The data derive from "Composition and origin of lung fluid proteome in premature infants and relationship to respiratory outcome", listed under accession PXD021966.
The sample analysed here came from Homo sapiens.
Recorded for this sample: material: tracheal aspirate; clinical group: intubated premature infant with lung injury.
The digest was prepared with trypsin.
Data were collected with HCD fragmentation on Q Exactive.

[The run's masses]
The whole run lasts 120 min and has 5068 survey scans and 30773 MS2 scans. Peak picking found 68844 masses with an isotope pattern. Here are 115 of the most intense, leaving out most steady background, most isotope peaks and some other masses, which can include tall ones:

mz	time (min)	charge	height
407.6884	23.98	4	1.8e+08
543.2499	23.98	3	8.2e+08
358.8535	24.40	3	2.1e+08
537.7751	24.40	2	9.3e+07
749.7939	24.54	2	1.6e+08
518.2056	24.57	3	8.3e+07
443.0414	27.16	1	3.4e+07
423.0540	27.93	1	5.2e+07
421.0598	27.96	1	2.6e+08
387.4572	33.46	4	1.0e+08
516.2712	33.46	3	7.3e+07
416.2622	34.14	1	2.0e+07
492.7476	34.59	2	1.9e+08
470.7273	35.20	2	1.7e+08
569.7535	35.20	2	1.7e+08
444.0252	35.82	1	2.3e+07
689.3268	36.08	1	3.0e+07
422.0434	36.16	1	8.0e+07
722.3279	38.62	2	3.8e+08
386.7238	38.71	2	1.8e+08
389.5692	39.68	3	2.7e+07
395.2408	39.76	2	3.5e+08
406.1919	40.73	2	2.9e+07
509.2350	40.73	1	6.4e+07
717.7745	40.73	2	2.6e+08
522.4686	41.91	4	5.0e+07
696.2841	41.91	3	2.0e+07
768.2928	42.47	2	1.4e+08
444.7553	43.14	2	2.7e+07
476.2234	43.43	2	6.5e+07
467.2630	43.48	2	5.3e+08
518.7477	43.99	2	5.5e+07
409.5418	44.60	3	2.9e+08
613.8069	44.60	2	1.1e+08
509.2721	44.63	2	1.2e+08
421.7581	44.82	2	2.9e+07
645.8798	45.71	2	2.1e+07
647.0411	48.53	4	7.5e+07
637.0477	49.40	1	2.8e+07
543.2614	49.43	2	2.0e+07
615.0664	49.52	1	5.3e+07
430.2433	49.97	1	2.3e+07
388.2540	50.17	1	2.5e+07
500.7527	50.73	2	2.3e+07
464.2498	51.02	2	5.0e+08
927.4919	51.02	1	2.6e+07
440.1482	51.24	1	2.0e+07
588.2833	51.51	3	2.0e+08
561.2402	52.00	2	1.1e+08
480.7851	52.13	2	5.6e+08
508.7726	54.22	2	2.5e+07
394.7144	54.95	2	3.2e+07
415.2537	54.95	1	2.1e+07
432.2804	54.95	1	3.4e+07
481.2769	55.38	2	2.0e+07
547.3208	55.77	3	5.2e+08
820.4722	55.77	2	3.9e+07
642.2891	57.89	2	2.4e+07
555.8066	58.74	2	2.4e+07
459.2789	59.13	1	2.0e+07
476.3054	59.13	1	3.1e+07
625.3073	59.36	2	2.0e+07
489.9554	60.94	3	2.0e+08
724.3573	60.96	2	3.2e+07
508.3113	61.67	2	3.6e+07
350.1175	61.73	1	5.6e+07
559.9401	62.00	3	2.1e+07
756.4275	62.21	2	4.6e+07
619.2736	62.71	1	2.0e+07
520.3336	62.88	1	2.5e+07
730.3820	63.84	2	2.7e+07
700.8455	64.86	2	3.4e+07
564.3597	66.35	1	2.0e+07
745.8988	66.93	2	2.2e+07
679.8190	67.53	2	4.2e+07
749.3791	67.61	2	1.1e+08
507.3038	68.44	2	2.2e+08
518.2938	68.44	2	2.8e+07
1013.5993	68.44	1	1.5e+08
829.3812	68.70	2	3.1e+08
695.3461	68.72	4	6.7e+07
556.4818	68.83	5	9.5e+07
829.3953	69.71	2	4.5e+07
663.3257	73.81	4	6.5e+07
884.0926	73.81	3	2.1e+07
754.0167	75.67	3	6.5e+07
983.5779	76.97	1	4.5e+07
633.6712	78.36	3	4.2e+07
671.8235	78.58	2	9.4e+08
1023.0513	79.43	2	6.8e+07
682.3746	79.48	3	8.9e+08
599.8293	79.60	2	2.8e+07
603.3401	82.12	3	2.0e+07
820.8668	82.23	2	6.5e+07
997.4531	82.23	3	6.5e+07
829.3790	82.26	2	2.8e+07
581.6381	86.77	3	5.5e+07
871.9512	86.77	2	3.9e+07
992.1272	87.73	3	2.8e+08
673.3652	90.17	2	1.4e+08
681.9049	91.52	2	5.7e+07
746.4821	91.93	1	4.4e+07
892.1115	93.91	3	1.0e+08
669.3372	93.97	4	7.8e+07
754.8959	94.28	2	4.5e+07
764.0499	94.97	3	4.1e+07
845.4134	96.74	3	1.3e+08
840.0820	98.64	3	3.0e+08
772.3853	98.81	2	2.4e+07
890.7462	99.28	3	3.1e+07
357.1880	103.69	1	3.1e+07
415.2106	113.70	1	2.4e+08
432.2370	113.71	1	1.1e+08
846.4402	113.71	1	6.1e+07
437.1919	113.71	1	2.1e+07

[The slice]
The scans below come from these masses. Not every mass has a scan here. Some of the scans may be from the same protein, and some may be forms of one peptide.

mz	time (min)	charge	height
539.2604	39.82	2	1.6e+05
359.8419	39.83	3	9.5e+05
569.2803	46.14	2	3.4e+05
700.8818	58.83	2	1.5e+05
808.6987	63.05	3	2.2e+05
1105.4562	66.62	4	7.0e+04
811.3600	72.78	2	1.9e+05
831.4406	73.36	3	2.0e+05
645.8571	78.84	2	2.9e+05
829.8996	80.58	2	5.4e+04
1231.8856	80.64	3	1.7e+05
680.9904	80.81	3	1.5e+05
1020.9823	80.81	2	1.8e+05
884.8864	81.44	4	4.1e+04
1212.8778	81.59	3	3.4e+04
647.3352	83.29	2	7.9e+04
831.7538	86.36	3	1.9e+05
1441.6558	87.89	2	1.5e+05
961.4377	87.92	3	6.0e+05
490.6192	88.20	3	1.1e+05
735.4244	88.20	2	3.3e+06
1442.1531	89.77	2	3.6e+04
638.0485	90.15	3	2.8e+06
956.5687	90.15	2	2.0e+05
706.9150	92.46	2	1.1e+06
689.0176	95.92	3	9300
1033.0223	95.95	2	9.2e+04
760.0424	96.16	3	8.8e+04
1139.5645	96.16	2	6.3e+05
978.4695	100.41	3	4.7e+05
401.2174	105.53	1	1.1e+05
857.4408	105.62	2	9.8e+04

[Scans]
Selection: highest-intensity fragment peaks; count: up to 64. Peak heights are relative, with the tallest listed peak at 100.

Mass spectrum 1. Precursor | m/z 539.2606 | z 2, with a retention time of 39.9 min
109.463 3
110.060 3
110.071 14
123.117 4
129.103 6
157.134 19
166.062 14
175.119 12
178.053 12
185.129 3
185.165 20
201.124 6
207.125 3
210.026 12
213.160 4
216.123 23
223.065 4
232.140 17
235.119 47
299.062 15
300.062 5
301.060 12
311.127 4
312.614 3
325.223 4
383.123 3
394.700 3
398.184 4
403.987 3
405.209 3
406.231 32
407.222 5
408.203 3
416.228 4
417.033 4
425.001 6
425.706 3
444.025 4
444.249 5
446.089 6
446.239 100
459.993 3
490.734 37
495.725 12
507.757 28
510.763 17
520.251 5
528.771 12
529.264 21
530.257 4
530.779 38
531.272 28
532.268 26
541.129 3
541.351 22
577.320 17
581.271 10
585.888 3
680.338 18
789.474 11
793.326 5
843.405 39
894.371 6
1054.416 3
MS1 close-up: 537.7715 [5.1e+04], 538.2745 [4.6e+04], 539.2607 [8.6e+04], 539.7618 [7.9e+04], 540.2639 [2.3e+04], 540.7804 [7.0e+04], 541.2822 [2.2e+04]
Assigned peaks:
| m/z | ion |
|---|---|
| 110.071 | Imm-H |
| 175.119 | y1 |
| 207.125 | a2 |
| 232.140 | y2 |
| 235.119 | b2 |
| 398.184 | b3 |
| 490.734 | y8 2+ |
| 530.257 | precursor-H2O 2+ |
| 581.271 | y5 |
| 680.338 | y6 |
| 843.405 | y7 |
Putative IDs: {"PHYVSFDGR": 0.99}
Protein: IgGFc-binding protein (FCGBP, Q9Y6R7)

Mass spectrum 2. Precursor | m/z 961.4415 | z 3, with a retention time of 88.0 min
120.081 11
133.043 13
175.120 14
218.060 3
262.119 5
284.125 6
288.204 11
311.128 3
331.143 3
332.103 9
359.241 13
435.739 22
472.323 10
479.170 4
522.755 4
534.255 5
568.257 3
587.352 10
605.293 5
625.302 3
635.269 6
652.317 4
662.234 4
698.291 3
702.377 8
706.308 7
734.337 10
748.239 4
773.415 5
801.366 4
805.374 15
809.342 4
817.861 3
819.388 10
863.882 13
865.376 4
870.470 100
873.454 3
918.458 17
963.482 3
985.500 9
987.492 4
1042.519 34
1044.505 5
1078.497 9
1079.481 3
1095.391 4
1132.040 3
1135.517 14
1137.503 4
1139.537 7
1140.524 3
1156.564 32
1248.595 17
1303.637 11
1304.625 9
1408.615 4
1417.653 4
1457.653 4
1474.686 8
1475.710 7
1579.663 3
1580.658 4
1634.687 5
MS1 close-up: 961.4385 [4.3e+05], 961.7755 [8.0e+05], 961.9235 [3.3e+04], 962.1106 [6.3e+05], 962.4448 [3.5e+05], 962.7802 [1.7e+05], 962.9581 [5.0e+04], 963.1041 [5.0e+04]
Assigned peaks:
| m/z | ion |
|---|---|
| 120.081 | Imm-F |
| 133.043 | Imm-C(cam) |
| 175.120 | y1 |
| 218.060 | int(C(cam)G) |
| 262.119 | int(NF) |
| 284.125 | int(DPA) |
| 288.204 | y2 |
| 331.143 | int(LC(cam)G) |
| 332.103 | int(C(cam)GN) |
| 359.241 | y3 |
| 435.739 | y8 2+ |
| 472.323 | y4 |
| 479.170 | int(C(cam)GNF) |
| 534.255 | b5 |
| 587.352 | y5 |
| 605.293 | b6 |
| 635.269 | int(PSSYAE) |
| 652.317 | y12 2+ |
| 702.377 | y6 |
| 734.337 | b7 |
| 773.415 | y7 |
| 805.374 | b8 |
| 809.342 | y15-NH3 2+ |
| 817.861 | y15 2+ |
| 870.470 | y8 |
| 918.458 | b9 |
| 985.500 | y9 |
| 1042.519 | y10 |
| 1078.497 | b10 |
| 1135.517 | b11 |
| 1156.564 | y11 |
| 1248.595 | b12 |
| 1303.637 | y12 |
| 1408.615 | b13 |
| 1417.653 | y13 |
| 1457.653 | y14-NH3 |
| 1474.686 | y14 |
Putative IDs: {"VPSSYAEALC(cam)GLC(cam)GNFNGDPADDLALR": 0.99}
Protein: IgGFc-binding protein (FCGBP, Q9Y6R7)

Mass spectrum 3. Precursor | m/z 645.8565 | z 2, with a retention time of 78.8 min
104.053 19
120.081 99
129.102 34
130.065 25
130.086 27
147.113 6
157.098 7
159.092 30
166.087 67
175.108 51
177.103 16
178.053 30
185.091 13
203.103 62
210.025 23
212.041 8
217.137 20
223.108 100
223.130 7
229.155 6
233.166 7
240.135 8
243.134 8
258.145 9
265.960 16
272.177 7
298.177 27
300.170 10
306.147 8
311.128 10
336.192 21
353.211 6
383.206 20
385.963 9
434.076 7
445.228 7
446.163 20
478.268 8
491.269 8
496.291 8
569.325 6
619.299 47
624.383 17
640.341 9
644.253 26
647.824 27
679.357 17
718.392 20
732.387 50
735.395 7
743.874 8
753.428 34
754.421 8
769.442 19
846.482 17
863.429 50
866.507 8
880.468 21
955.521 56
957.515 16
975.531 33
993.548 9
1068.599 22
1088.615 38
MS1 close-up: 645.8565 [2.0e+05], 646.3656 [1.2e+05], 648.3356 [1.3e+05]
Assigned peaks:
| m/z | ion |
|---|---|
| 120.081 | Imm-F |
| 159.092 | Imm-W |
| 166.087 | y1 |
| 175.108 | a2 |
| 185.091 | b2-H2O |
| 203.103 | b2 |
| 223.108 | y2 |
| 240.135 | int(EK-H2O) |
| 243.134 | int(IE) |
| 258.145 | int(EK) |
| 272.177 | int(WL-CO) |
| 298.177 | b3-H2O |
| 300.170 | int(WL) |
| 336.192 | y3 |
| 383.206 | int(PVW) |
| 445.228 | b4 |
| 478.268 | b8 2+ |
| 496.291 | int(PVWL) |
| 718.392 | y6 |
| 769.442 | b7 |
| 846.482 | y7 |
| 955.521 | b8 |
| 957.515 | y8-H2O |
| 975.531 | y8 |
| 1068.599 | b9 |
| 1088.615 | y9 |
Putative IDs: {"TTIEKPVWLGF": 0.99}
Protein: Ceruloplasmin (CP, P00450)

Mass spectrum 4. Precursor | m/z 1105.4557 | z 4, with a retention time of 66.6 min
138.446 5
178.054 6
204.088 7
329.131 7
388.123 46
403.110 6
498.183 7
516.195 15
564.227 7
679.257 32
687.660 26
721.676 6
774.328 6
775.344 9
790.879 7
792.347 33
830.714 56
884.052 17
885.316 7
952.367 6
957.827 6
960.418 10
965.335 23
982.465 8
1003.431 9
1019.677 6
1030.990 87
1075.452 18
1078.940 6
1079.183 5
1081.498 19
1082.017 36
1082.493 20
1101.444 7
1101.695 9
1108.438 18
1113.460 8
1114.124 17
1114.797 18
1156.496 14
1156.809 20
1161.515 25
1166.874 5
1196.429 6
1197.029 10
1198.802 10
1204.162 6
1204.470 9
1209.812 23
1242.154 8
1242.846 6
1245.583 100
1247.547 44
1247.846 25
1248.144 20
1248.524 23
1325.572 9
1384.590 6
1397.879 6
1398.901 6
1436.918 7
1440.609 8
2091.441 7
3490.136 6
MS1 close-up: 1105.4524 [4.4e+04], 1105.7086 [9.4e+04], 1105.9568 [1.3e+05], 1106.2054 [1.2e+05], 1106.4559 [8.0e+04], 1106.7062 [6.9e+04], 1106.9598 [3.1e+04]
Assigned peaks:
| m/z | ion |
|---|---|
| 403.110 | int(DDGD) |
| 498.183 | b5-H2O |
| 516.195 | b5 |
| 679.257 | b6 |
| 687.660 | y18 3+ |
| 774.328 | b7-H2O |
| 792.347 | b7 |
| 830.714 | y22 3+ |
| 884.052 | y23 3+ |
| 952.367 | b8 |
| 982.465 | y17 2+ |
| 1030.990 | y18 2+ |
| 1081.498 | y19 2+ |
| 1113.460 | y29 3+ |
| 1156.496 | y30 3+ |
| 1161.515 | y20 2+ |
| 1196.429 | b10 |
| 1197.029 | y21 2+ |
| 1209.812 | y31 3+ |
| 1245.583 | y22 2+ |
| 1325.572 | y23 2+ |
Putative IDs: {"LDDGDYLC(cam)EDGC(cam)QNNC(cam)PAC(cam)TPGQAQHYEGDRLC(cam)GMLTK": 0.90}
Protein: IgGFc-binding protein (FCGBP, Q9Y6R7)

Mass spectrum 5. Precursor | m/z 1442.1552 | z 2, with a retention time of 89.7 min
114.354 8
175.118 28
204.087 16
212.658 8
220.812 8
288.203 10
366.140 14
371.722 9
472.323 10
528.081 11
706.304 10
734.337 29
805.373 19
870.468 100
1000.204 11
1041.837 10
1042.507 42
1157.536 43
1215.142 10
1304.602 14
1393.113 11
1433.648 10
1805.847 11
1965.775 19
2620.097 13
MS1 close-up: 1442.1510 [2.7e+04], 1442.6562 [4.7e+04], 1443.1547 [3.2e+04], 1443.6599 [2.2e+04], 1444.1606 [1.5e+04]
Compared with scan 2, this peptide measures about 0.99 Da heavier. The peaks in common include that scan's b7, b8, y1, y2, y4, y8 and y10. Moved by the same mass: that scan's y11 to 1157.536, y12 to 1304.602.
Assigned peaks:
| m/z | ion |
|---|---|
| 175.118 | y1 |
| 288.203 | y2 |
| 472.323 | y4 |
| 734.337 | b7 |
| 805.373 | b8 |
| 870.468 | y8 |
| 1042.507 | y10 |
| 1157.536 | y11 |
| 1304.602 | y12 |
| 1433.648 | precursor-NH3 2+ |
| 1805.847 | y17 |
Putative IDs: {"VPSSYAEALC(cam)GLC(cam)GNFN(deam)GDPADDLALR": 0.90}
Protein: IgGFc-binding protein (FCGBP, Q9Y6R7)

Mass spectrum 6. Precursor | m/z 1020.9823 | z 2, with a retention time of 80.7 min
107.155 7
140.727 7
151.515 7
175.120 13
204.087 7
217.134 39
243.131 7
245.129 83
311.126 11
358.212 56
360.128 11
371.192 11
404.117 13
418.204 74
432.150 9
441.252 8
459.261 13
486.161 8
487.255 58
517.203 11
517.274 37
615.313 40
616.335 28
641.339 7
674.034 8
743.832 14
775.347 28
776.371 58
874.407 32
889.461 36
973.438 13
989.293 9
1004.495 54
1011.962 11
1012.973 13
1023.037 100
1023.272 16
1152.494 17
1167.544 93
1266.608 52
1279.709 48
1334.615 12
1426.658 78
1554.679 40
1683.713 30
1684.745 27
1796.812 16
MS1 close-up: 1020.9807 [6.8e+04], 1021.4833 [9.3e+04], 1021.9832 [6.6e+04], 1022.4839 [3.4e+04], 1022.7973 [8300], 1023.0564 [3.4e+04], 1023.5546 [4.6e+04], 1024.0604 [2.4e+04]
Assigned peaks:
| m/z | ion |
|---|---|
| 175.120 | y1 |
| 217.134 | a2 |
| 243.131 | int(LE) |
| 245.129 | b2 |
| 358.212 | b3 |
| 371.192 | int(LEQ) |
| 418.204 | y4 |
| 459.261 | a4 |
| 487.255 | b4 |
| 517.274 | y5 |
| 615.313 | b5 |
| 616.335 | y6 |
| 775.347 | b6 |
| 776.371 | y7 |
| 874.407 | b7 |
| 889.461 | y8 |
| 1004.495 | y9 |
| 1011.962 | precursor-H2O 2+ |
| 1152.494 | b9 |
| 1167.544 | y10 |
| 1266.608 | y11 |
| 1426.658 | y12 |
| 1554.679 | y13 |
| 1683.713 | y14 |
| 1796.812 | y15 |
Putative IDs: {"PFLEQC(cam)VYDLC(cam)VVGGER": 0.99}
Protein: IgGFc-binding protein (FCGBP, Q9Y6R7)

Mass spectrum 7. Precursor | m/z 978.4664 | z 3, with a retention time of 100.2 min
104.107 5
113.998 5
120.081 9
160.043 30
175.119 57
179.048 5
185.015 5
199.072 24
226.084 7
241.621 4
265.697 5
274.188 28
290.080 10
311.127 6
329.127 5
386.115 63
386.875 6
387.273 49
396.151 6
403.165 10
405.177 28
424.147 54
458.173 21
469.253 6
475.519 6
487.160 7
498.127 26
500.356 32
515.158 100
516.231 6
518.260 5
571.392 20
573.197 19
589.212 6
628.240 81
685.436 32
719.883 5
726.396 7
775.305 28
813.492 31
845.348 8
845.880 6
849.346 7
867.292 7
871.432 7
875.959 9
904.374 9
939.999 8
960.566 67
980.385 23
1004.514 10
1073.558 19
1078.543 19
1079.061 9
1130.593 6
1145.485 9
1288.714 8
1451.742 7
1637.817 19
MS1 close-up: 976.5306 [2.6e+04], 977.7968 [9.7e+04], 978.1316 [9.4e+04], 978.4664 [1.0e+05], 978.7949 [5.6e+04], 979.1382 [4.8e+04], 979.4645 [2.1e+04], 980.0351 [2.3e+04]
Assigned peaks: none made
Putative IDs: none found

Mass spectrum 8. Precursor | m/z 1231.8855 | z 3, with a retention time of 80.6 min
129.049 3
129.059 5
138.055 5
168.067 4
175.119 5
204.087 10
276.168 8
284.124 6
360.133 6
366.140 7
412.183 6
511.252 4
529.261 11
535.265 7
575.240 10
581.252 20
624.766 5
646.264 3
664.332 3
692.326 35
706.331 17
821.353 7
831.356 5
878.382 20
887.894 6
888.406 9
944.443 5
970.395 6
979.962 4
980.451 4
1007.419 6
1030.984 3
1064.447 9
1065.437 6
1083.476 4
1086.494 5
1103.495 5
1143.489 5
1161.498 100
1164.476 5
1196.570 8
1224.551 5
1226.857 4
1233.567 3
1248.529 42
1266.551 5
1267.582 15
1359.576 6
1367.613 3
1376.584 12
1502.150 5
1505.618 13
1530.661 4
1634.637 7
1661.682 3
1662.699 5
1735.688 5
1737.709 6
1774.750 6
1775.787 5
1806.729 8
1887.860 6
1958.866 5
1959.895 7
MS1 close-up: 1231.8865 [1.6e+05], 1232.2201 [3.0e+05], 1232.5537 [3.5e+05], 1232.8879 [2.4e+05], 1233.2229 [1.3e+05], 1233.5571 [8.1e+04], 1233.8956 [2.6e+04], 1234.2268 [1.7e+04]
Assigned peaks:
| m/z | ion |
|---|---|
| 175.119 | y1 |
| 276.168 | y2 |
| 284.124 | int(PGE) |
| 412.183 | b4-H2O |
| 511.252 | b5-H2O |
| 529.261 | b5 |
| 535.265 | y4 |
| 581.252 | y11 2+ |
| 624.766 | y12 2+ |
| 664.332 | a6 |
| 692.326 | b6 |
| 706.331 | y6 |
| 821.353 | y7 |
| 831.356 | b14 2+ |
| 878.382 | y8 |
| 887.894 | b15 2+ |
| 944.443 | b16 2+ |
| 979.962 | b17 2+ |
| 1007.419 | y9 |
| 1064.447 | y10 |
| 1086.494 | b10-NH3 |
| 1103.495 | b10 |
| 1143.489 | y11-H2O |
| 1161.498 | y11 |
| 1248.529 | y12 |
| 1266.551 | b11 |
| 1359.576 | y13-NH3 |
| 1367.613 | b12 |
| 1376.584 | y13 |
| 1505.618 | y14 |
| 1530.661 | b13 |
| 1661.682 | b14 |
| 1662.699 | b14 M+1 |
| 1735.688 | y16 |
| 1806.729 | y17 |
| 1887.860 | b16 |
Putative IDs: {"ADDKVYPGEQYTYMLLATEEQSPGEGDGNC(cam)VTR": 0.99}
Protein: Ceruloplasmin (CP, P00450)

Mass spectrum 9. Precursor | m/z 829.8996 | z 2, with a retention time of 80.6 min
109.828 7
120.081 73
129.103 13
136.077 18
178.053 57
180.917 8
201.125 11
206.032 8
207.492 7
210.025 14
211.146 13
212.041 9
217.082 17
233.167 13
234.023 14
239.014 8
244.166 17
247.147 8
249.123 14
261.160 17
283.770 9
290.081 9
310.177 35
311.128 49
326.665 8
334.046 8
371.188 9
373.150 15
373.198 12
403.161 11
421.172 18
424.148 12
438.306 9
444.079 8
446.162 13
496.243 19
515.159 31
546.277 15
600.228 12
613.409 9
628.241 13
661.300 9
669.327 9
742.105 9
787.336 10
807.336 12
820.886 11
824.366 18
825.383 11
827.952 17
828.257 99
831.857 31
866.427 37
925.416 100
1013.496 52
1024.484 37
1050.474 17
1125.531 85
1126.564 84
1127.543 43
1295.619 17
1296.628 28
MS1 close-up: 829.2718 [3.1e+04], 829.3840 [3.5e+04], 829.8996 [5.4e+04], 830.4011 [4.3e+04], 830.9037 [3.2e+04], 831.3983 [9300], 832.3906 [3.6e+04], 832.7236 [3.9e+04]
Assigned peaks:
| m/z | ion |
|---|---|
| 120.081 | Imm-F |
| 136.077 | Imm-Y |
| 217.082 | b2 |
| 403.161 | b4-H2O |
| 421.172 | b4 |
| 546.277 | y4 |
| 661.300 | y5 |
| 807.336 | y6-NH3 |
| 820.886 | precursor-H2O 2+ |
| 824.366 | y6 |
| 925.416 | y7 |
| 1024.484 | y8 |
| 1125.531 | y9 |
Putative IDs: {"TDFGLTVTYDWNAR": 0.90}
Protein: IgGFc-binding protein (FCGBP, Q9Y6R7)

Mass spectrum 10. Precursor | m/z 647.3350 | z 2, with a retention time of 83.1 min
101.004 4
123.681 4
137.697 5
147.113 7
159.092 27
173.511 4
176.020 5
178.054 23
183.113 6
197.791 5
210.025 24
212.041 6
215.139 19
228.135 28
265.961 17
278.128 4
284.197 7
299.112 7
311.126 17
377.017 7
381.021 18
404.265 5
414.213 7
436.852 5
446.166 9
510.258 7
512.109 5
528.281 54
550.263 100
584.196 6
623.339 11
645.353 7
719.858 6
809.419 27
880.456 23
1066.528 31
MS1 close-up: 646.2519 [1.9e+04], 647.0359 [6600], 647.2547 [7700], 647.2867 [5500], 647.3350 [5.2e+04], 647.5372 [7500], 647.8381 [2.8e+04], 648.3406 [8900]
Assigned peaks:
| m/z | ion |
|---|---|
| 147.113 | y1 |
| 159.092 | Imm-W |
| 228.135 | b2 |
| 414.213 | b3 |
| 510.258 | y4 |
| 623.339 | y5 |
| 809.419 | y6 |
| 880.456 | y7 |
| 1066.528 | y8 |
Putative IDs: {"LNWAWISFEK": 0.99}
Protein: FRAS1-related extracellular matrix protein 2 (FREM2, Q5SZK8)

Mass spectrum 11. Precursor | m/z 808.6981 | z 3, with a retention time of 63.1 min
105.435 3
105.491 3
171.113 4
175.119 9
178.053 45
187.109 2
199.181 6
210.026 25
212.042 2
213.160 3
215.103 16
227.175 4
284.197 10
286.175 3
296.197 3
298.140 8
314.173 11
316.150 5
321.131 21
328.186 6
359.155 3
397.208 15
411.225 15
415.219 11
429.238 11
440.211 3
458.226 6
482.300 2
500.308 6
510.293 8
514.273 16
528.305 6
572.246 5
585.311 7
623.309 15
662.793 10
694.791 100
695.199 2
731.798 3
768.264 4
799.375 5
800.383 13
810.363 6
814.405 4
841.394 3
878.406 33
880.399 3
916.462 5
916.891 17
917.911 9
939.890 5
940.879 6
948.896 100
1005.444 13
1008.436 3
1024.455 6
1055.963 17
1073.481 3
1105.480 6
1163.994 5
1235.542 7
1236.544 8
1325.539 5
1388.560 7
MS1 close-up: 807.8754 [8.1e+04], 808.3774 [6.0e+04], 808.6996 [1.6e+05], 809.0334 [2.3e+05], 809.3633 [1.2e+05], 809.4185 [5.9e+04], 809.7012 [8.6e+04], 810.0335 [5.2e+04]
Assigned peaks:
| m/z | ion |
|---|---|
| 175.119 | y1 |
| 187.109 | a2 |
| 215.103 | b2 |
| 286.175 | a3 |
| 298.140 | int(DVT-H2O) |
| 314.173 | b3 |
| 316.150 | int(DVT) |
| 397.208 | b4-H2O |
| 415.219 | b4 |
| 429.238 | int(DVTL) |
| 500.308 | a5 |
| 510.293 | b5-H2O |
| 528.305 | b5 |
| 572.246 | int(PSSYH) |
| 731.798 | y13 2+ |
| 916.891 | y17-CH4SO 2+ |
| 939.890 | y17-H2O 2+ |
| 948.896 | y17 2+ |
| 1005.444 | y18 2+ |
| 1055.963 | y19 2+ |
| 1105.480 | y20 2+ |
| 1325.539 | y12 |
Putative IDs: {"VDVTLPSSYHGAVC(cam)GLC(cam)GNM(ox)DR": 0.90}
Protein: IgGFc-binding protein (FCGBP, Q9Y6R7)

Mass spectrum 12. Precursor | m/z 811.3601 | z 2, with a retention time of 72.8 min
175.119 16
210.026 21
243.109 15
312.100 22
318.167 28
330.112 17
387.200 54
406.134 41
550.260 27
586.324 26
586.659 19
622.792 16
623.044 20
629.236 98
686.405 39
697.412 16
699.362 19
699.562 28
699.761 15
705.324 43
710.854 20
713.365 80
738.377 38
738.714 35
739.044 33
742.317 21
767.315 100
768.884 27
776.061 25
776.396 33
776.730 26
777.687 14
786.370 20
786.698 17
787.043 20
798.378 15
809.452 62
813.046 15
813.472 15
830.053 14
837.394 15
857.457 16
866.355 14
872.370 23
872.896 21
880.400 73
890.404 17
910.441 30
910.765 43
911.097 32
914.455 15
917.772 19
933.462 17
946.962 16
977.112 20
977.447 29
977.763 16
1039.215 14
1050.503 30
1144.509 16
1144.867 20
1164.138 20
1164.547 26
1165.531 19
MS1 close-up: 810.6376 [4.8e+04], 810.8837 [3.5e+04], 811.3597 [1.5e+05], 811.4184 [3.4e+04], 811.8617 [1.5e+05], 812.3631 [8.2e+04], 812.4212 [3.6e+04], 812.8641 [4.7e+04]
Assigned peaks:
| m/z | ion |
|---|---|
| 175.119 | y1 |
| 312.100 | b3-H2O |
| 330.112 | b3 |
| 387.200 | y3 |
| 550.260 | y4 |
| 629.236 | b6 |
| 742.317 | b7 |
| 767.315 | y6 |
| 837.394 | b8-H2O |
| 880.400 | y7 |
| 1050.503 | y9 |
| 1164.547 | y10 |
Putative IDs: {"C(pyrocam)SVQNGLLGC(cam)YPDR": 0.70}
Protein: IgGFc-binding protein (FCGBP, Q9Y6R7), if the peptide is right

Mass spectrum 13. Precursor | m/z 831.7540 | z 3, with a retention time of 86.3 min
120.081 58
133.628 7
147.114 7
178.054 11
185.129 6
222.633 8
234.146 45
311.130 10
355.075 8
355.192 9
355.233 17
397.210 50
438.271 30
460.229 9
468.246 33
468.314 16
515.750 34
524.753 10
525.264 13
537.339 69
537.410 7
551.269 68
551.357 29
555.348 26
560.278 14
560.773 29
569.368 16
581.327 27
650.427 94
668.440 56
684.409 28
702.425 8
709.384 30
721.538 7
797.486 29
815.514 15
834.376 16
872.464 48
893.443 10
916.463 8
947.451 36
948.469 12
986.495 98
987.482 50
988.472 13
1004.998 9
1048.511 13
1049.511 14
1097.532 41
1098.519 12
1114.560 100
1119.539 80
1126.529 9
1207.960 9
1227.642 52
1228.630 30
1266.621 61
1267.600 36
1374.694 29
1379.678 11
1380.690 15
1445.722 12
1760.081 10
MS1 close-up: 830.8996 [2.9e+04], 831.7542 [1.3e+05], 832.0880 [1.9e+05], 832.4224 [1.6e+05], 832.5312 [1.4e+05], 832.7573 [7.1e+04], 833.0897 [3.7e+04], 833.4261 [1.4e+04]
Assigned peaks:
| m/z | ion |
|---|---|
| 120.081 | Imm-F |
| 147.114 | y1 |
| 185.129 | int(LA) |
| 234.146 | y2 |
| 355.192 | y6 2+ |
| 397.210 | y3 |
| 468.246 | y4 |
| 515.750 | b9-H2O 2+ |
| 524.753 | b9 2+ |
| 551.269 | b10-H2O 2+ |
| 560.278 | b10 2+ |
| 581.327 | y5 |
| 709.384 | y6 |
| 834.376 | b7 |
| 872.464 | y7 |
| 947.451 | b8 |
| 986.495 | y8 |
| 1004.998 | b17-NH3 2+ |
| 1048.511 | b9 |
| 1049.511 | b9 M+1 |
| 1097.532 | y9-NH3 |
| 1114.560 | y9 |
| 1119.539 | b10 |
| 1227.642 | y10 |
| 1266.621 | b11 |
| 1374.694 | y11 |
| 1379.678 | b12 |
| 1380.690 | b12 M+1 |
| 1445.722 | y12 |
Putative IDs: {"NTGREEFLTAFLQNYQLAYSK": 0.99}
Protein: IgGFc-binding protein (FCGBP, Q9Y6R7)

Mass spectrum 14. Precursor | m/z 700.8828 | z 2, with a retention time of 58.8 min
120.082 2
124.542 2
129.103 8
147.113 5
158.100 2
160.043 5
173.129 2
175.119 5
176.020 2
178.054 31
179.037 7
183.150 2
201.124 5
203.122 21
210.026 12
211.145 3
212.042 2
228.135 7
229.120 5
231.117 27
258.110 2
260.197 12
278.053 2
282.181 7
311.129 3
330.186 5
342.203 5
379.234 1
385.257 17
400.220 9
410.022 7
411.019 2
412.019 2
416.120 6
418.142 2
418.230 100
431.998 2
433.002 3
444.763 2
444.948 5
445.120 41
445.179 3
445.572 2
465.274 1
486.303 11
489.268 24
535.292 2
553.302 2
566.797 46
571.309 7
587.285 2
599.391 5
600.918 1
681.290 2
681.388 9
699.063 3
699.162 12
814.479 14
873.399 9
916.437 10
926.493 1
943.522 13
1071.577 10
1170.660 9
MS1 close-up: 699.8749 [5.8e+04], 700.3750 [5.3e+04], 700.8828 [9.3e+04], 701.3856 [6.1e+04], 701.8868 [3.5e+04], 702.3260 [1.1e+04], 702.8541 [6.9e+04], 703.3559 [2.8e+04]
Assigned peaks:
| m/z | ion |
|---|---|
| 175.119 | y1 |
| 203.122 | a2 |
| 231.117 | b2 |
| 330.186 | b3 |
| 385.257 | y3 |
| 486.303 | y4 |
| 587.285 | b5 |
| 599.391 | y5 |
| 814.479 | y7 |
| 926.493 | y8-NH3 |
| 943.522 | y8 |
| 1071.577 | y9 |
| 1170.660 | y10 |
Putative IDs: {"MVVQESQLTPLR": 0.99}
Protein: FRAS1-related extracellular matrix protein 2 (FREM2, Q5SZK8)

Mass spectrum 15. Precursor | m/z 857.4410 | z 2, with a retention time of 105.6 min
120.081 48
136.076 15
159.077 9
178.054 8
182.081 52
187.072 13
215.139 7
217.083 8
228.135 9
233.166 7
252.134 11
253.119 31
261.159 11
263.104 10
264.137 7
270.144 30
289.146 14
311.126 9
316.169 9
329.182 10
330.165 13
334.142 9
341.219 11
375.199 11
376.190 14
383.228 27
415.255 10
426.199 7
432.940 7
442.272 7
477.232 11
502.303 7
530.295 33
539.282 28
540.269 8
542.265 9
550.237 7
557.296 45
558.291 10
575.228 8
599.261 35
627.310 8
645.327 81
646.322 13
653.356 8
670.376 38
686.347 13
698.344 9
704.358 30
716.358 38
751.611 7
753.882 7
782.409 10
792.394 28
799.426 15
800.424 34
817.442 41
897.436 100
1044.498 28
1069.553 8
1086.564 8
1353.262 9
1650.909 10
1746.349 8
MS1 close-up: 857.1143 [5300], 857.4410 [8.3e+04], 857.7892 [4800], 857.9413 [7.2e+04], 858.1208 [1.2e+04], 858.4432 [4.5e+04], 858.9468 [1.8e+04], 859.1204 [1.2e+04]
Assigned peaks:
| m/z | ion |
|---|---|
| 120.081 | Imm-F |
| 136.076 | Imm-Y |
| 159.077 | int(DA-CO) |
| 182.081 | y1 |
| 187.072 | int(DA) |
| 215.139 | int(TI) |
| 217.083 | int(DT) |
| 228.135 | int(IN) |
| 233.166 | int(LF-CO) |
| 252.134 | int(PAT-H2O) |
| 253.119 | y2 |
| 261.159 | int(LF) |
| 263.104 | int(FD) |
| 270.144 | int(PAT) |
| 329.182 | int(TIN) |
| 330.165 | b3 |
| 334.142 | int(FDA) |
| 341.219 | int(INL) |
| 375.199 | int(NLF) |
| 383.228 | int(PATL) |
| 477.232 | int(TLFD) |
| 530.295 | int(PATLF) |
| 539.282 | b5-H2O |
| 540.269 | b5-NH3 |
| 557.296 | b5 |
| 645.327 | int(PATLFD) |
| 653.356 | b6-NH3 |
| 670.376 | b6 |
| 799.426 | b7-H2O |
| 800.424 | b7-NH3 |
| 817.442 | b7 |
| 897.436 | y8 |
| 1044.498 | y9 |
| 1069.553 | b10-NH3 |
| 1086.564 | b10 |
Putative IDs: {"IDTINLFPATLFDAY": 0.98}
Protein: Ceruloplasmin (CP, P00450)

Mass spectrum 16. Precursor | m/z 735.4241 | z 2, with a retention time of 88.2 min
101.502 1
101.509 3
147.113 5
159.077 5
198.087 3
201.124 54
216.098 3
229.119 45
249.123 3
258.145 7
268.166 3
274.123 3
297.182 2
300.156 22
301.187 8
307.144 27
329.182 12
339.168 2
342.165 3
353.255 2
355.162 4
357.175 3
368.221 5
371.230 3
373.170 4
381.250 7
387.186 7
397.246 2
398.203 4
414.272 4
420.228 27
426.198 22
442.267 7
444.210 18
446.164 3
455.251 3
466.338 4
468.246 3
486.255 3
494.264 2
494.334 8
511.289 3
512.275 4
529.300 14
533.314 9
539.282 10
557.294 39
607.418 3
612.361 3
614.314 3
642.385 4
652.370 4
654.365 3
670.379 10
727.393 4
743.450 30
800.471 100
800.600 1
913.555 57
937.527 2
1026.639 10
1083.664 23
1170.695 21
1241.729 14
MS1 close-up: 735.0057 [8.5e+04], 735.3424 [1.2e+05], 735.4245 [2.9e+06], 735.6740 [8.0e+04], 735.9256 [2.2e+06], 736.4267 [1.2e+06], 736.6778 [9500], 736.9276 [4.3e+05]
Assigned peaks:
| m/z | ion |
|---|---|
| 147.113 | y1 |
| 159.077 | int(AS) |
| 198.087 | int(ASG-H2O) |
| 201.124 | a2 |
| 216.098 | int(ASG) |
| 229.119 | b2 |
| 258.145 | int(SGL) |
| 268.166 | int(IGP) |
| 274.123 | int(IC(cam)) |
| 300.156 | b3 |
| 307.144 | y2 |
| 329.182 | int(IASG) |
| 371.230 | int(SGLI) |
| 381.250 | int(LIGP) |
| 387.186 | b4 |
| 420.228 | y3 |
| 426.198 | b5-H2O |
| 444.210 | b5 |
| 529.300 | a6 |
| 533.314 | y4 |
| 539.282 | b6-H2O |
| 557.294 | b6 |
| 612.361 | y12-H2O 2+ |
| 642.385 | a7 |
| 652.370 | b7-H2O |
| 670.379 | b7 |
| 727.393 | b8 |
| 743.450 | y6 |
| 800.471 | y7 |
| 913.555 | y8 |
| 1026.639 | y9 |
| 1083.664 | y10 |
| 1170.695 | y11 |
| 1241.729 | y12 |
Putative IDs: {"DIASGLIGPLIIC(cam)K": 0.99}
Protein: Ceruloplasmin (CP, P00450)

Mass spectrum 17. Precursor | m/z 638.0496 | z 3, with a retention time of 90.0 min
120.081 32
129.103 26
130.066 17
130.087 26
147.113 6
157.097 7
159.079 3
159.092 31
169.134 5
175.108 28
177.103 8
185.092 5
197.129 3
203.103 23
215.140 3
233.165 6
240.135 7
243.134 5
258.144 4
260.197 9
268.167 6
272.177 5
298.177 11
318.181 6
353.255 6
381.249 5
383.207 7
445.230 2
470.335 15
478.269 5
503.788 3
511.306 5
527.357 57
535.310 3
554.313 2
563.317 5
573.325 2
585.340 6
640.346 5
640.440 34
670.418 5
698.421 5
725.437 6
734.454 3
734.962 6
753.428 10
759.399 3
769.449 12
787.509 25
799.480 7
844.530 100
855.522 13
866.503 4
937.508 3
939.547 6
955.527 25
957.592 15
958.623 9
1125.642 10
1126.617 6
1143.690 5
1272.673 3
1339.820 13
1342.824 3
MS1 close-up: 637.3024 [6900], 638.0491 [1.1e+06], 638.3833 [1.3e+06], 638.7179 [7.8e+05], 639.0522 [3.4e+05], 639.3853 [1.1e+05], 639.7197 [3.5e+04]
Compared with scan 3, the neutral mass is about 621.43 Da heavier. The peaks in common include that scan's b2, b4, b7, b8 and b8 2+. Moved by the same mass: that scan's y1 to 787.509 (y7 here), y2 to 844.530 (y8 here), y6 to 1339.820 (y12 here).
Assigned peaks:
| m/z | ion |
|---|---|
| 120.081 | Imm-F |
| 129.103 | y1-H2O |
| 130.087 | y1-NH3 |
| 147.113 | y1 |
| 159.092 | Imm-W |
| 169.134 | int(PV-CO) |
| 175.108 | a2 |
| 185.092 | b2-H2O |
| 197.129 | int(PV) |
| 203.103 | b2 |
| 215.140 | int(TI) |
| 240.135 | int(EK-H2O) |
| 243.134 | int(IE) |
| 258.144 | int(EK) |
| 260.197 | y2 |
| 268.167 | int(LGP) |
| 298.177 | b3-H2O |
| 318.181 | int(LGF) |
| 381.249 | int(LGPI) |
| 383.207 | int(PVW) |
| 445.230 | b4 |
| 470.335 | y4 |
| 478.269 | b8 2+ |
| 511.306 | int(KPVW) |
| 527.357 | y5 |
| 554.313 | b10-H2O 2+ |
| 563.317 | b10 2+ |
| 573.325 | b5 |
| 640.440 | y6 |
| 670.418 | y12 2+ |
| 734.454 | y13 2+ |
| 769.449 | b7 |
| 787.509 | y7 |
| 844.530 | y8 |
| 855.522 | y15 2+ |
| 937.508 | b8-H2O |
| 955.527 | b8 |
| 1125.642 | b10 |
| 1143.690 | y10 |
| 1339.820 | y12 |
Putative IDs: {"TTIEKPVWLGFLGPIIK": 0.99}
Protein: Ceruloplasmin (CP, P00450)

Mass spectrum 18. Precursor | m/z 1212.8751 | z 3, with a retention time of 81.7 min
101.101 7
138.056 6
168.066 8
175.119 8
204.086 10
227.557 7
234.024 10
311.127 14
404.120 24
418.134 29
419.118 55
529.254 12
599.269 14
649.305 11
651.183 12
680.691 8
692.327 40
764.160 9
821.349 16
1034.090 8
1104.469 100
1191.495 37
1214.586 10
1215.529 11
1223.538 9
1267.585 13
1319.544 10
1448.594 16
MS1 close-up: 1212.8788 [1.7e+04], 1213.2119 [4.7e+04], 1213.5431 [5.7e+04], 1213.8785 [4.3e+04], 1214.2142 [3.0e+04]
Against scan 8, this peptide measures about 57.03 Da lighter. Shared peaks include scan 8's b5, b6 and y1. Moved by the same mass: that scan's y6 to 649.305, y8 to 821.349, y11 to 1104.469, y12 to 1191.495, y13 to 1319.544.
Assigned peaks:
| m/z | ion |
|---|---|
| 175.119 | y1 |
| 529.254 | b5 |
| 649.305 | y6 |
| 692.327 | b6 |
| 821.349 | y8 |
| 1104.469 | y11 |
| 1191.495 | y12 |
| 1223.538 | b21 2+ |
| 1267.585 | y23 2+ |
| 1319.544 | y13 |
| 1448.594 | y14 |
Putative IDs: {"ADDKVYPGEQYTYMLLATEEQSPGEGDGNCVTR": 0.90}
Protein: Ceruloplasmin (CP, P00450)

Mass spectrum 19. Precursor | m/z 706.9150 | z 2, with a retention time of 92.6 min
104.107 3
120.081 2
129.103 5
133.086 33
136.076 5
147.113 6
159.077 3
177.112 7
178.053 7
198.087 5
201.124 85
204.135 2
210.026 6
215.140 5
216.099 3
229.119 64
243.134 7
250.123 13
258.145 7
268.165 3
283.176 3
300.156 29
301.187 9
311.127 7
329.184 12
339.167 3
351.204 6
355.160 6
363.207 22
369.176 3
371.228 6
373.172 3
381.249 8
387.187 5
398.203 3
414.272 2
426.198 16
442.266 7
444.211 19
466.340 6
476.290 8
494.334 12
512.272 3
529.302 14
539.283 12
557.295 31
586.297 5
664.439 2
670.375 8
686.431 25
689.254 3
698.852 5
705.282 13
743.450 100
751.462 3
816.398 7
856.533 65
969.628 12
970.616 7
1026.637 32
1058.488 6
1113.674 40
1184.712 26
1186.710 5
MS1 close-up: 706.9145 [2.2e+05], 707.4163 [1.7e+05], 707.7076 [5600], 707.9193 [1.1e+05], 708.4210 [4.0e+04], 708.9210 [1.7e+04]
Against scan 16, this peptide measures about 57.02 Da lighter. Recurring here: that scan's b2, b3, b4, b5, b6, b7 and y1. Shifted by that mass: scan 16's y2 to 250.123, y3 to 363.207, y4 to 476.290, y6 to 686.431, y7 to 743.450.
Assigned peaks:
| m/z | ion |
|---|---|
| 129.103 | y1-H2O |
| 147.113 | y1 |
| 159.077 | int(AS) |
| 198.087 | int(ASG-H2O) |
| 201.124 | a2 |
| 216.099 | int(ASG) |
| 229.119 | b2 |
| 250.123 | y2 |
| 258.145 | int(SGL) |
| 268.165 | int(IGP) |
| 300.156 | b3 |
| 329.184 | int(IASG) |
| 363.207 | y3 |
| 369.176 | b4-H2O |
| 371.228 | int(SGLI) |
| 381.249 | int(LIGP) |
| 387.187 | b4 |
| 426.198 | b5-H2O |
| 444.211 | b5 |
| 476.290 | y4 |
| 529.302 | a6 |
| 539.283 | b6-H2O |
| 557.295 | b6 |
| 670.375 | b7 |
| 686.431 | y6 |
| 743.450 | y7 |
| 856.533 | y8 |
| 969.628 | y9 |
| 1026.637 | y10 |
| 1113.674 | y11 |
| 1184.712 | y12 |
Putative IDs: {"DIASGLIGPLIICK": 0.99}
Protein: Ceruloplasmin (CP, P00450)

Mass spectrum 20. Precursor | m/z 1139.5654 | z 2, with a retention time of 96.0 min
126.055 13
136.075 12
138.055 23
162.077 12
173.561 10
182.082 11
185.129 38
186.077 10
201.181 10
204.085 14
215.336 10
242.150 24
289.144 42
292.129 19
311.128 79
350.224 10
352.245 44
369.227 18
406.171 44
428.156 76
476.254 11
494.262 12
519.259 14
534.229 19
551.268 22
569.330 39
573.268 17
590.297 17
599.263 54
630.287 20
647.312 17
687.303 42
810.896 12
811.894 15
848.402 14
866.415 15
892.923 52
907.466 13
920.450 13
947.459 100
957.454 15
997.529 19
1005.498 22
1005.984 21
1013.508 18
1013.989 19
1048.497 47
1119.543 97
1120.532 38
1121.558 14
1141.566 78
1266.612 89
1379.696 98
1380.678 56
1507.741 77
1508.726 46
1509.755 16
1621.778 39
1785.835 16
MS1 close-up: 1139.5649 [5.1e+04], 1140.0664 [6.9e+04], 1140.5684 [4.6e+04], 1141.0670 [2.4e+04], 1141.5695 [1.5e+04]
Relative to scan 13, the neutral mass is about 215.12 Da lighter. Recurring here: that scan's b8, b9, b10, b11 and b12. Moved by the same mass: that scan's y3 to 182.082 (y1 here), y6 to 494.262 (y4 here).
Assigned peaks:
| m/z | ion |
|---|---|
| 136.075 | Imm-Y |
| 182.082 | y1 |
| 406.171 | int(QNY) |
| 476.254 | y4-H2O |
| 494.262 | y4 |
| 519.259 | int(LQNY) |
| 534.229 | int(QNYQ) |
| 551.268 | b10-H2O 2+ |
| 687.303 | b6 |
| 892.923 | b15 2+ |
| 947.459 | b8 |
| 1013.508 | b17 2+ |
| 1048.497 | b9 |
| 1119.543 | b10 |
| 1266.612 | b11 |
| 1379.696 | b12 |
| 1507.741 | b13 |
| 1621.778 | b14 |
Putative IDs: {"NTGREEFLTAFLQNYQLAY": 0.99}
Protein: IgGFc-binding protein (FCGBP, Q9Y6R7)

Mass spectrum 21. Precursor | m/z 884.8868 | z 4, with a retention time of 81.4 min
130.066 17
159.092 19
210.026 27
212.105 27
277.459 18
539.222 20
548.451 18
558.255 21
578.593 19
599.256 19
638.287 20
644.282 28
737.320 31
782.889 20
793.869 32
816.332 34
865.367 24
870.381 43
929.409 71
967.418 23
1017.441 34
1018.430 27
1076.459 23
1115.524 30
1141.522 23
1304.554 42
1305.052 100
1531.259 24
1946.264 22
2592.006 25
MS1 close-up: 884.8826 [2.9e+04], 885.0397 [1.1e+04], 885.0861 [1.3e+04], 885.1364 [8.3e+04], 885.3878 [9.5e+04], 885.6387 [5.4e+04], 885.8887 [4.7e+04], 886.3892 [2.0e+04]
Assigned peaks:
| m/z | ion |
|---|---|
| 159.092 | Imm-W |
| 212.105 | int(PN) |
| 539.222 | b6-H2O |
| 558.255 | y9 2+ |
| 638.287 | b7-H2O |
| 644.282 | y11 2+ |
| 737.320 | y12 2+ |
| 793.869 | y13 2+ |
| 816.332 | b8 |
| 929.409 | b9 |
| 1017.441 | y16 2+ |
| 1018.430 | y8 |
| 1304.554 | y21 2+ |
| 1305.052 | y21 2+ M+1 |
Putative IDs: {"EQGGQGVC(cam)LPNYEATC(cam)WLWGDPHYHSFDGR": 0.90}
Protein: IgGFc-binding protein (FCGBP, Q9Y6R7)

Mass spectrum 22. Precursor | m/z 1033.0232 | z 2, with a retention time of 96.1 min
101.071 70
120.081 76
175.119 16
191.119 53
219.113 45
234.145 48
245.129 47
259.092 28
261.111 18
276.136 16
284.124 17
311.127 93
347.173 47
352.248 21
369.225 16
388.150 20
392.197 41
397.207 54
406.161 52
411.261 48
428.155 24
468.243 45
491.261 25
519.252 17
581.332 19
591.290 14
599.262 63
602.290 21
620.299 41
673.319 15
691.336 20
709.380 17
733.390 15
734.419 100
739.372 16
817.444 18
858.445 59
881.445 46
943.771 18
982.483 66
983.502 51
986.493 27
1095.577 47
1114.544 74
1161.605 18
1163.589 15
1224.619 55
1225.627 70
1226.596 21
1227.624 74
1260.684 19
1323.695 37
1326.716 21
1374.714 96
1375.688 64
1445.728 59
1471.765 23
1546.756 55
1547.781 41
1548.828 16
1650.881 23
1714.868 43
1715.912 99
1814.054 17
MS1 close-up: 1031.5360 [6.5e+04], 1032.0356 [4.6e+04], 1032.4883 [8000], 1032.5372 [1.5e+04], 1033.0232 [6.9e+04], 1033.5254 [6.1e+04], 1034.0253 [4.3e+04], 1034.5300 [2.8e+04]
Relative to scan 13, the neutral mass is about 428.21 Da lighter. The peaks in common include that scan's y4, y5, y6, y8, y9, y10, y11 and y12. Moved by the same mass: scan 13's b7 to 406.161 (b3 here), b8 to 519.252 (b4 here), b9 to 620.299 (b5 here), b10 to 691.336 (b6 here).
Assigned peaks:
| m/z | ion |
|---|---|
| 101.071 | Imm-Q |
| 120.081 | Imm-F |
| 234.145 | y2 |
| 259.092 | b2 |
| 388.150 | b3-H2O |
| 397.207 | y3 |
| 406.161 | b3 |
| 468.243 | y4 |
| 519.252 | b4 |
| 581.332 | y5 |
| 602.290 | b5-H2O |
| 620.299 | b5 |
| 673.319 | b6-H2O |
| 691.336 | b6 |
| 709.380 | y6 |
| 986.493 | y8 |
| 1114.544 | y9 |
| 1227.624 | y10 |
| 1374.714 | y11 |
| 1445.728 | y12 |
Putative IDs: {"EEFLTAFLQNYQLAYSK": 0.99}
Protein: IgGFc-binding protein (FCGBP, Q9Y6R7)

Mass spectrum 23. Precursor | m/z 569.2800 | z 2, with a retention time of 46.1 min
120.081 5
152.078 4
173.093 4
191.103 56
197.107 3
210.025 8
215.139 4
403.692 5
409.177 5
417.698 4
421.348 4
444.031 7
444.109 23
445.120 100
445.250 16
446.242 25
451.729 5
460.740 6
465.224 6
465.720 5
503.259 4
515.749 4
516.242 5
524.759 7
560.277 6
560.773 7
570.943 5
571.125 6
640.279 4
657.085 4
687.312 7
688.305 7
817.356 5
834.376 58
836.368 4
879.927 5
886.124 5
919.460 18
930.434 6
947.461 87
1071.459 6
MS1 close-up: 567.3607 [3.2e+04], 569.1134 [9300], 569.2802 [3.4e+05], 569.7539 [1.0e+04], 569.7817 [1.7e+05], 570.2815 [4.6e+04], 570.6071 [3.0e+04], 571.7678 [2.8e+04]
Compared with scan 13, the neutral mass is about 1355.69 Da lighter. The peaks in common include scan 13's b7, b8 and b9 2+.
Assigned peaks:
| m/z | ion |
|---|---|
| 120.081 | Imm-F |
| 173.093 | y2-H2O |
| 191.103 | y2 |
| 215.139 | int(LT) |
| 409.177 | b7-NH3 2+ |
| 417.698 | b7 2+ |
| 465.224 | b8-H2O 2+ |
| 465.720 | b8-NH3 2+ |
| 503.259 | y9-H2O 2+ |
| 515.749 | b9-H2O 2+ |
| 516.242 | b9-NH3 2+ |
| 524.759 | b9 2+ |
| 560.277 | precursor-H2O 2+ |
| 560.773 | precursor-NH3 2+ |
| 687.312 | b6 |
| 817.356 | b7-NH3 |
| 834.376 | b7 |
| 930.434 | b8-NH3 |
| 947.461 | b8 |
Putative IDs: {"NTGREEFLTA": 0.70}
Protein: IgGFc-binding protein (FCGBP, Q9Y6R7), if the peptide is right

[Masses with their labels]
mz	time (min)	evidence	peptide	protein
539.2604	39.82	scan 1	PHYVSFDGR	FCGBP
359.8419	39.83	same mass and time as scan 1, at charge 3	PHYVSFDGR	FCGBP
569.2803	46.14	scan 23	NTGREEFLTA (uncertain)	FCGBP, if the peptide is right
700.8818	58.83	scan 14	MVVQESQLTPLR	FREM2
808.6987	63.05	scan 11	VDVTLPSSYHGAVC(cam)GLC(cam)GNM(ox)DR	FCGBP
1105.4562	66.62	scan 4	LDDGDYLC(cam)EDGC(cam)QNNC(cam)PAC(cam)TPGQAQHYEGDRLC(cam)GMLTK	FCGBP
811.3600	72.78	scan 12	C(pyrocam)SVQNGLLGC(cam)YPDR (uncertain)	FCGBP, if the peptide is right
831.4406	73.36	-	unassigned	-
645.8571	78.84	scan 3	TTIEKPVWLGF	CP
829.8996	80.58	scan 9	TDFGLTVTYDWNAR	FCGBP
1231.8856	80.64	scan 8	ADDKVYPGEQYTYMLLATEEQSPGEGDGNC(cam)VTR	CP
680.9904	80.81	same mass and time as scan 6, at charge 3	PFLEQC(cam)VYDLC(cam)VVGGER	FCGBP
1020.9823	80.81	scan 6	PFLEQC(cam)VYDLC(cam)VVGGER	FCGBP
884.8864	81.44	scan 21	EQGGQGVC(cam)LPNYEATC(cam)WLWGDPHYHSFDGR	FCGBP
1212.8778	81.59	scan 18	ADDKVYPGEQYTYMLLATEEQSPGEGDGNCVTR	CP
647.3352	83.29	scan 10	LNWAWISFEK	FREM2
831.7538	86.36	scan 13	NTGREEFLTAFLQNYQLAYSK	FCGBP
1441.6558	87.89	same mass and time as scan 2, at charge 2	VPSSYAEALC(cam)GLC(cam)GNFNGDPADDLALR	FCGBP
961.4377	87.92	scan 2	VPSSYAEALC(cam)GLC(cam)GNFNGDPADDLALR	FCGBP
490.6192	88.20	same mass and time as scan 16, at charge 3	DIASGLIGPLIIC(cam)K	CP
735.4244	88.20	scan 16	DIASGLIGPLIIC(cam)K	CP
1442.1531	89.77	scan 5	VPSSYAEALC(cam)GLC(cam)GNFN(deam)GDPADDLALR	FCGBP
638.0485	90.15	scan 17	TTIEKPVWLGFLGPIIK	CP
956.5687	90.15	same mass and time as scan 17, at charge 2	TTIEKPVWLGFLGPIIK	CP
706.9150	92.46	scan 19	DIASGLIGPLIICK	CP
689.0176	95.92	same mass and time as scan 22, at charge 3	EEFLTAFLQNYQLAYSK	FCGBP
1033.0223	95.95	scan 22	EEFLTAFLQNYQLAYSK	FCGBP
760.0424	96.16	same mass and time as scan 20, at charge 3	NTGREEFLTAFLQNYQLAY	FCGBP
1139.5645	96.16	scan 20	NTGREEFLTAFLQNYQLAY	FCGBP
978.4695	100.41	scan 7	unassigned	-
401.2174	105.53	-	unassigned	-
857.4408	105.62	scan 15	IDTINLFPATLFDAY	CP

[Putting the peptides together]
- Scans 1, 2, 4, 5, 6, 9, 11, 13, 20, 21 and 22: 10 peptides of IgGFc-binding protein (FCGBP, Q9Y6R7). These scans cover residues 30-50, 642-679, 695-711, 870-878, 973-986, 991-1017, 1658-1687 and 1799-1820 of its 5405 residues. Scans 12 and 23 may belong here too.
- Scans 3, 8, 15, 16, 17, 18 and 19: 5 peptides of Ceruloplasmin (CP, P00450). These scans cover residues 82-98, 145-177, 188-201 and 311-325 of its 1065 residues.
- Scans 10 and 14: 2 peptides of FRAS1-related extracellular matrix protein 2 (FREM2, Q5SZK8). These scans cover residues 711-722 and 1766-1775 of its 3169 residues.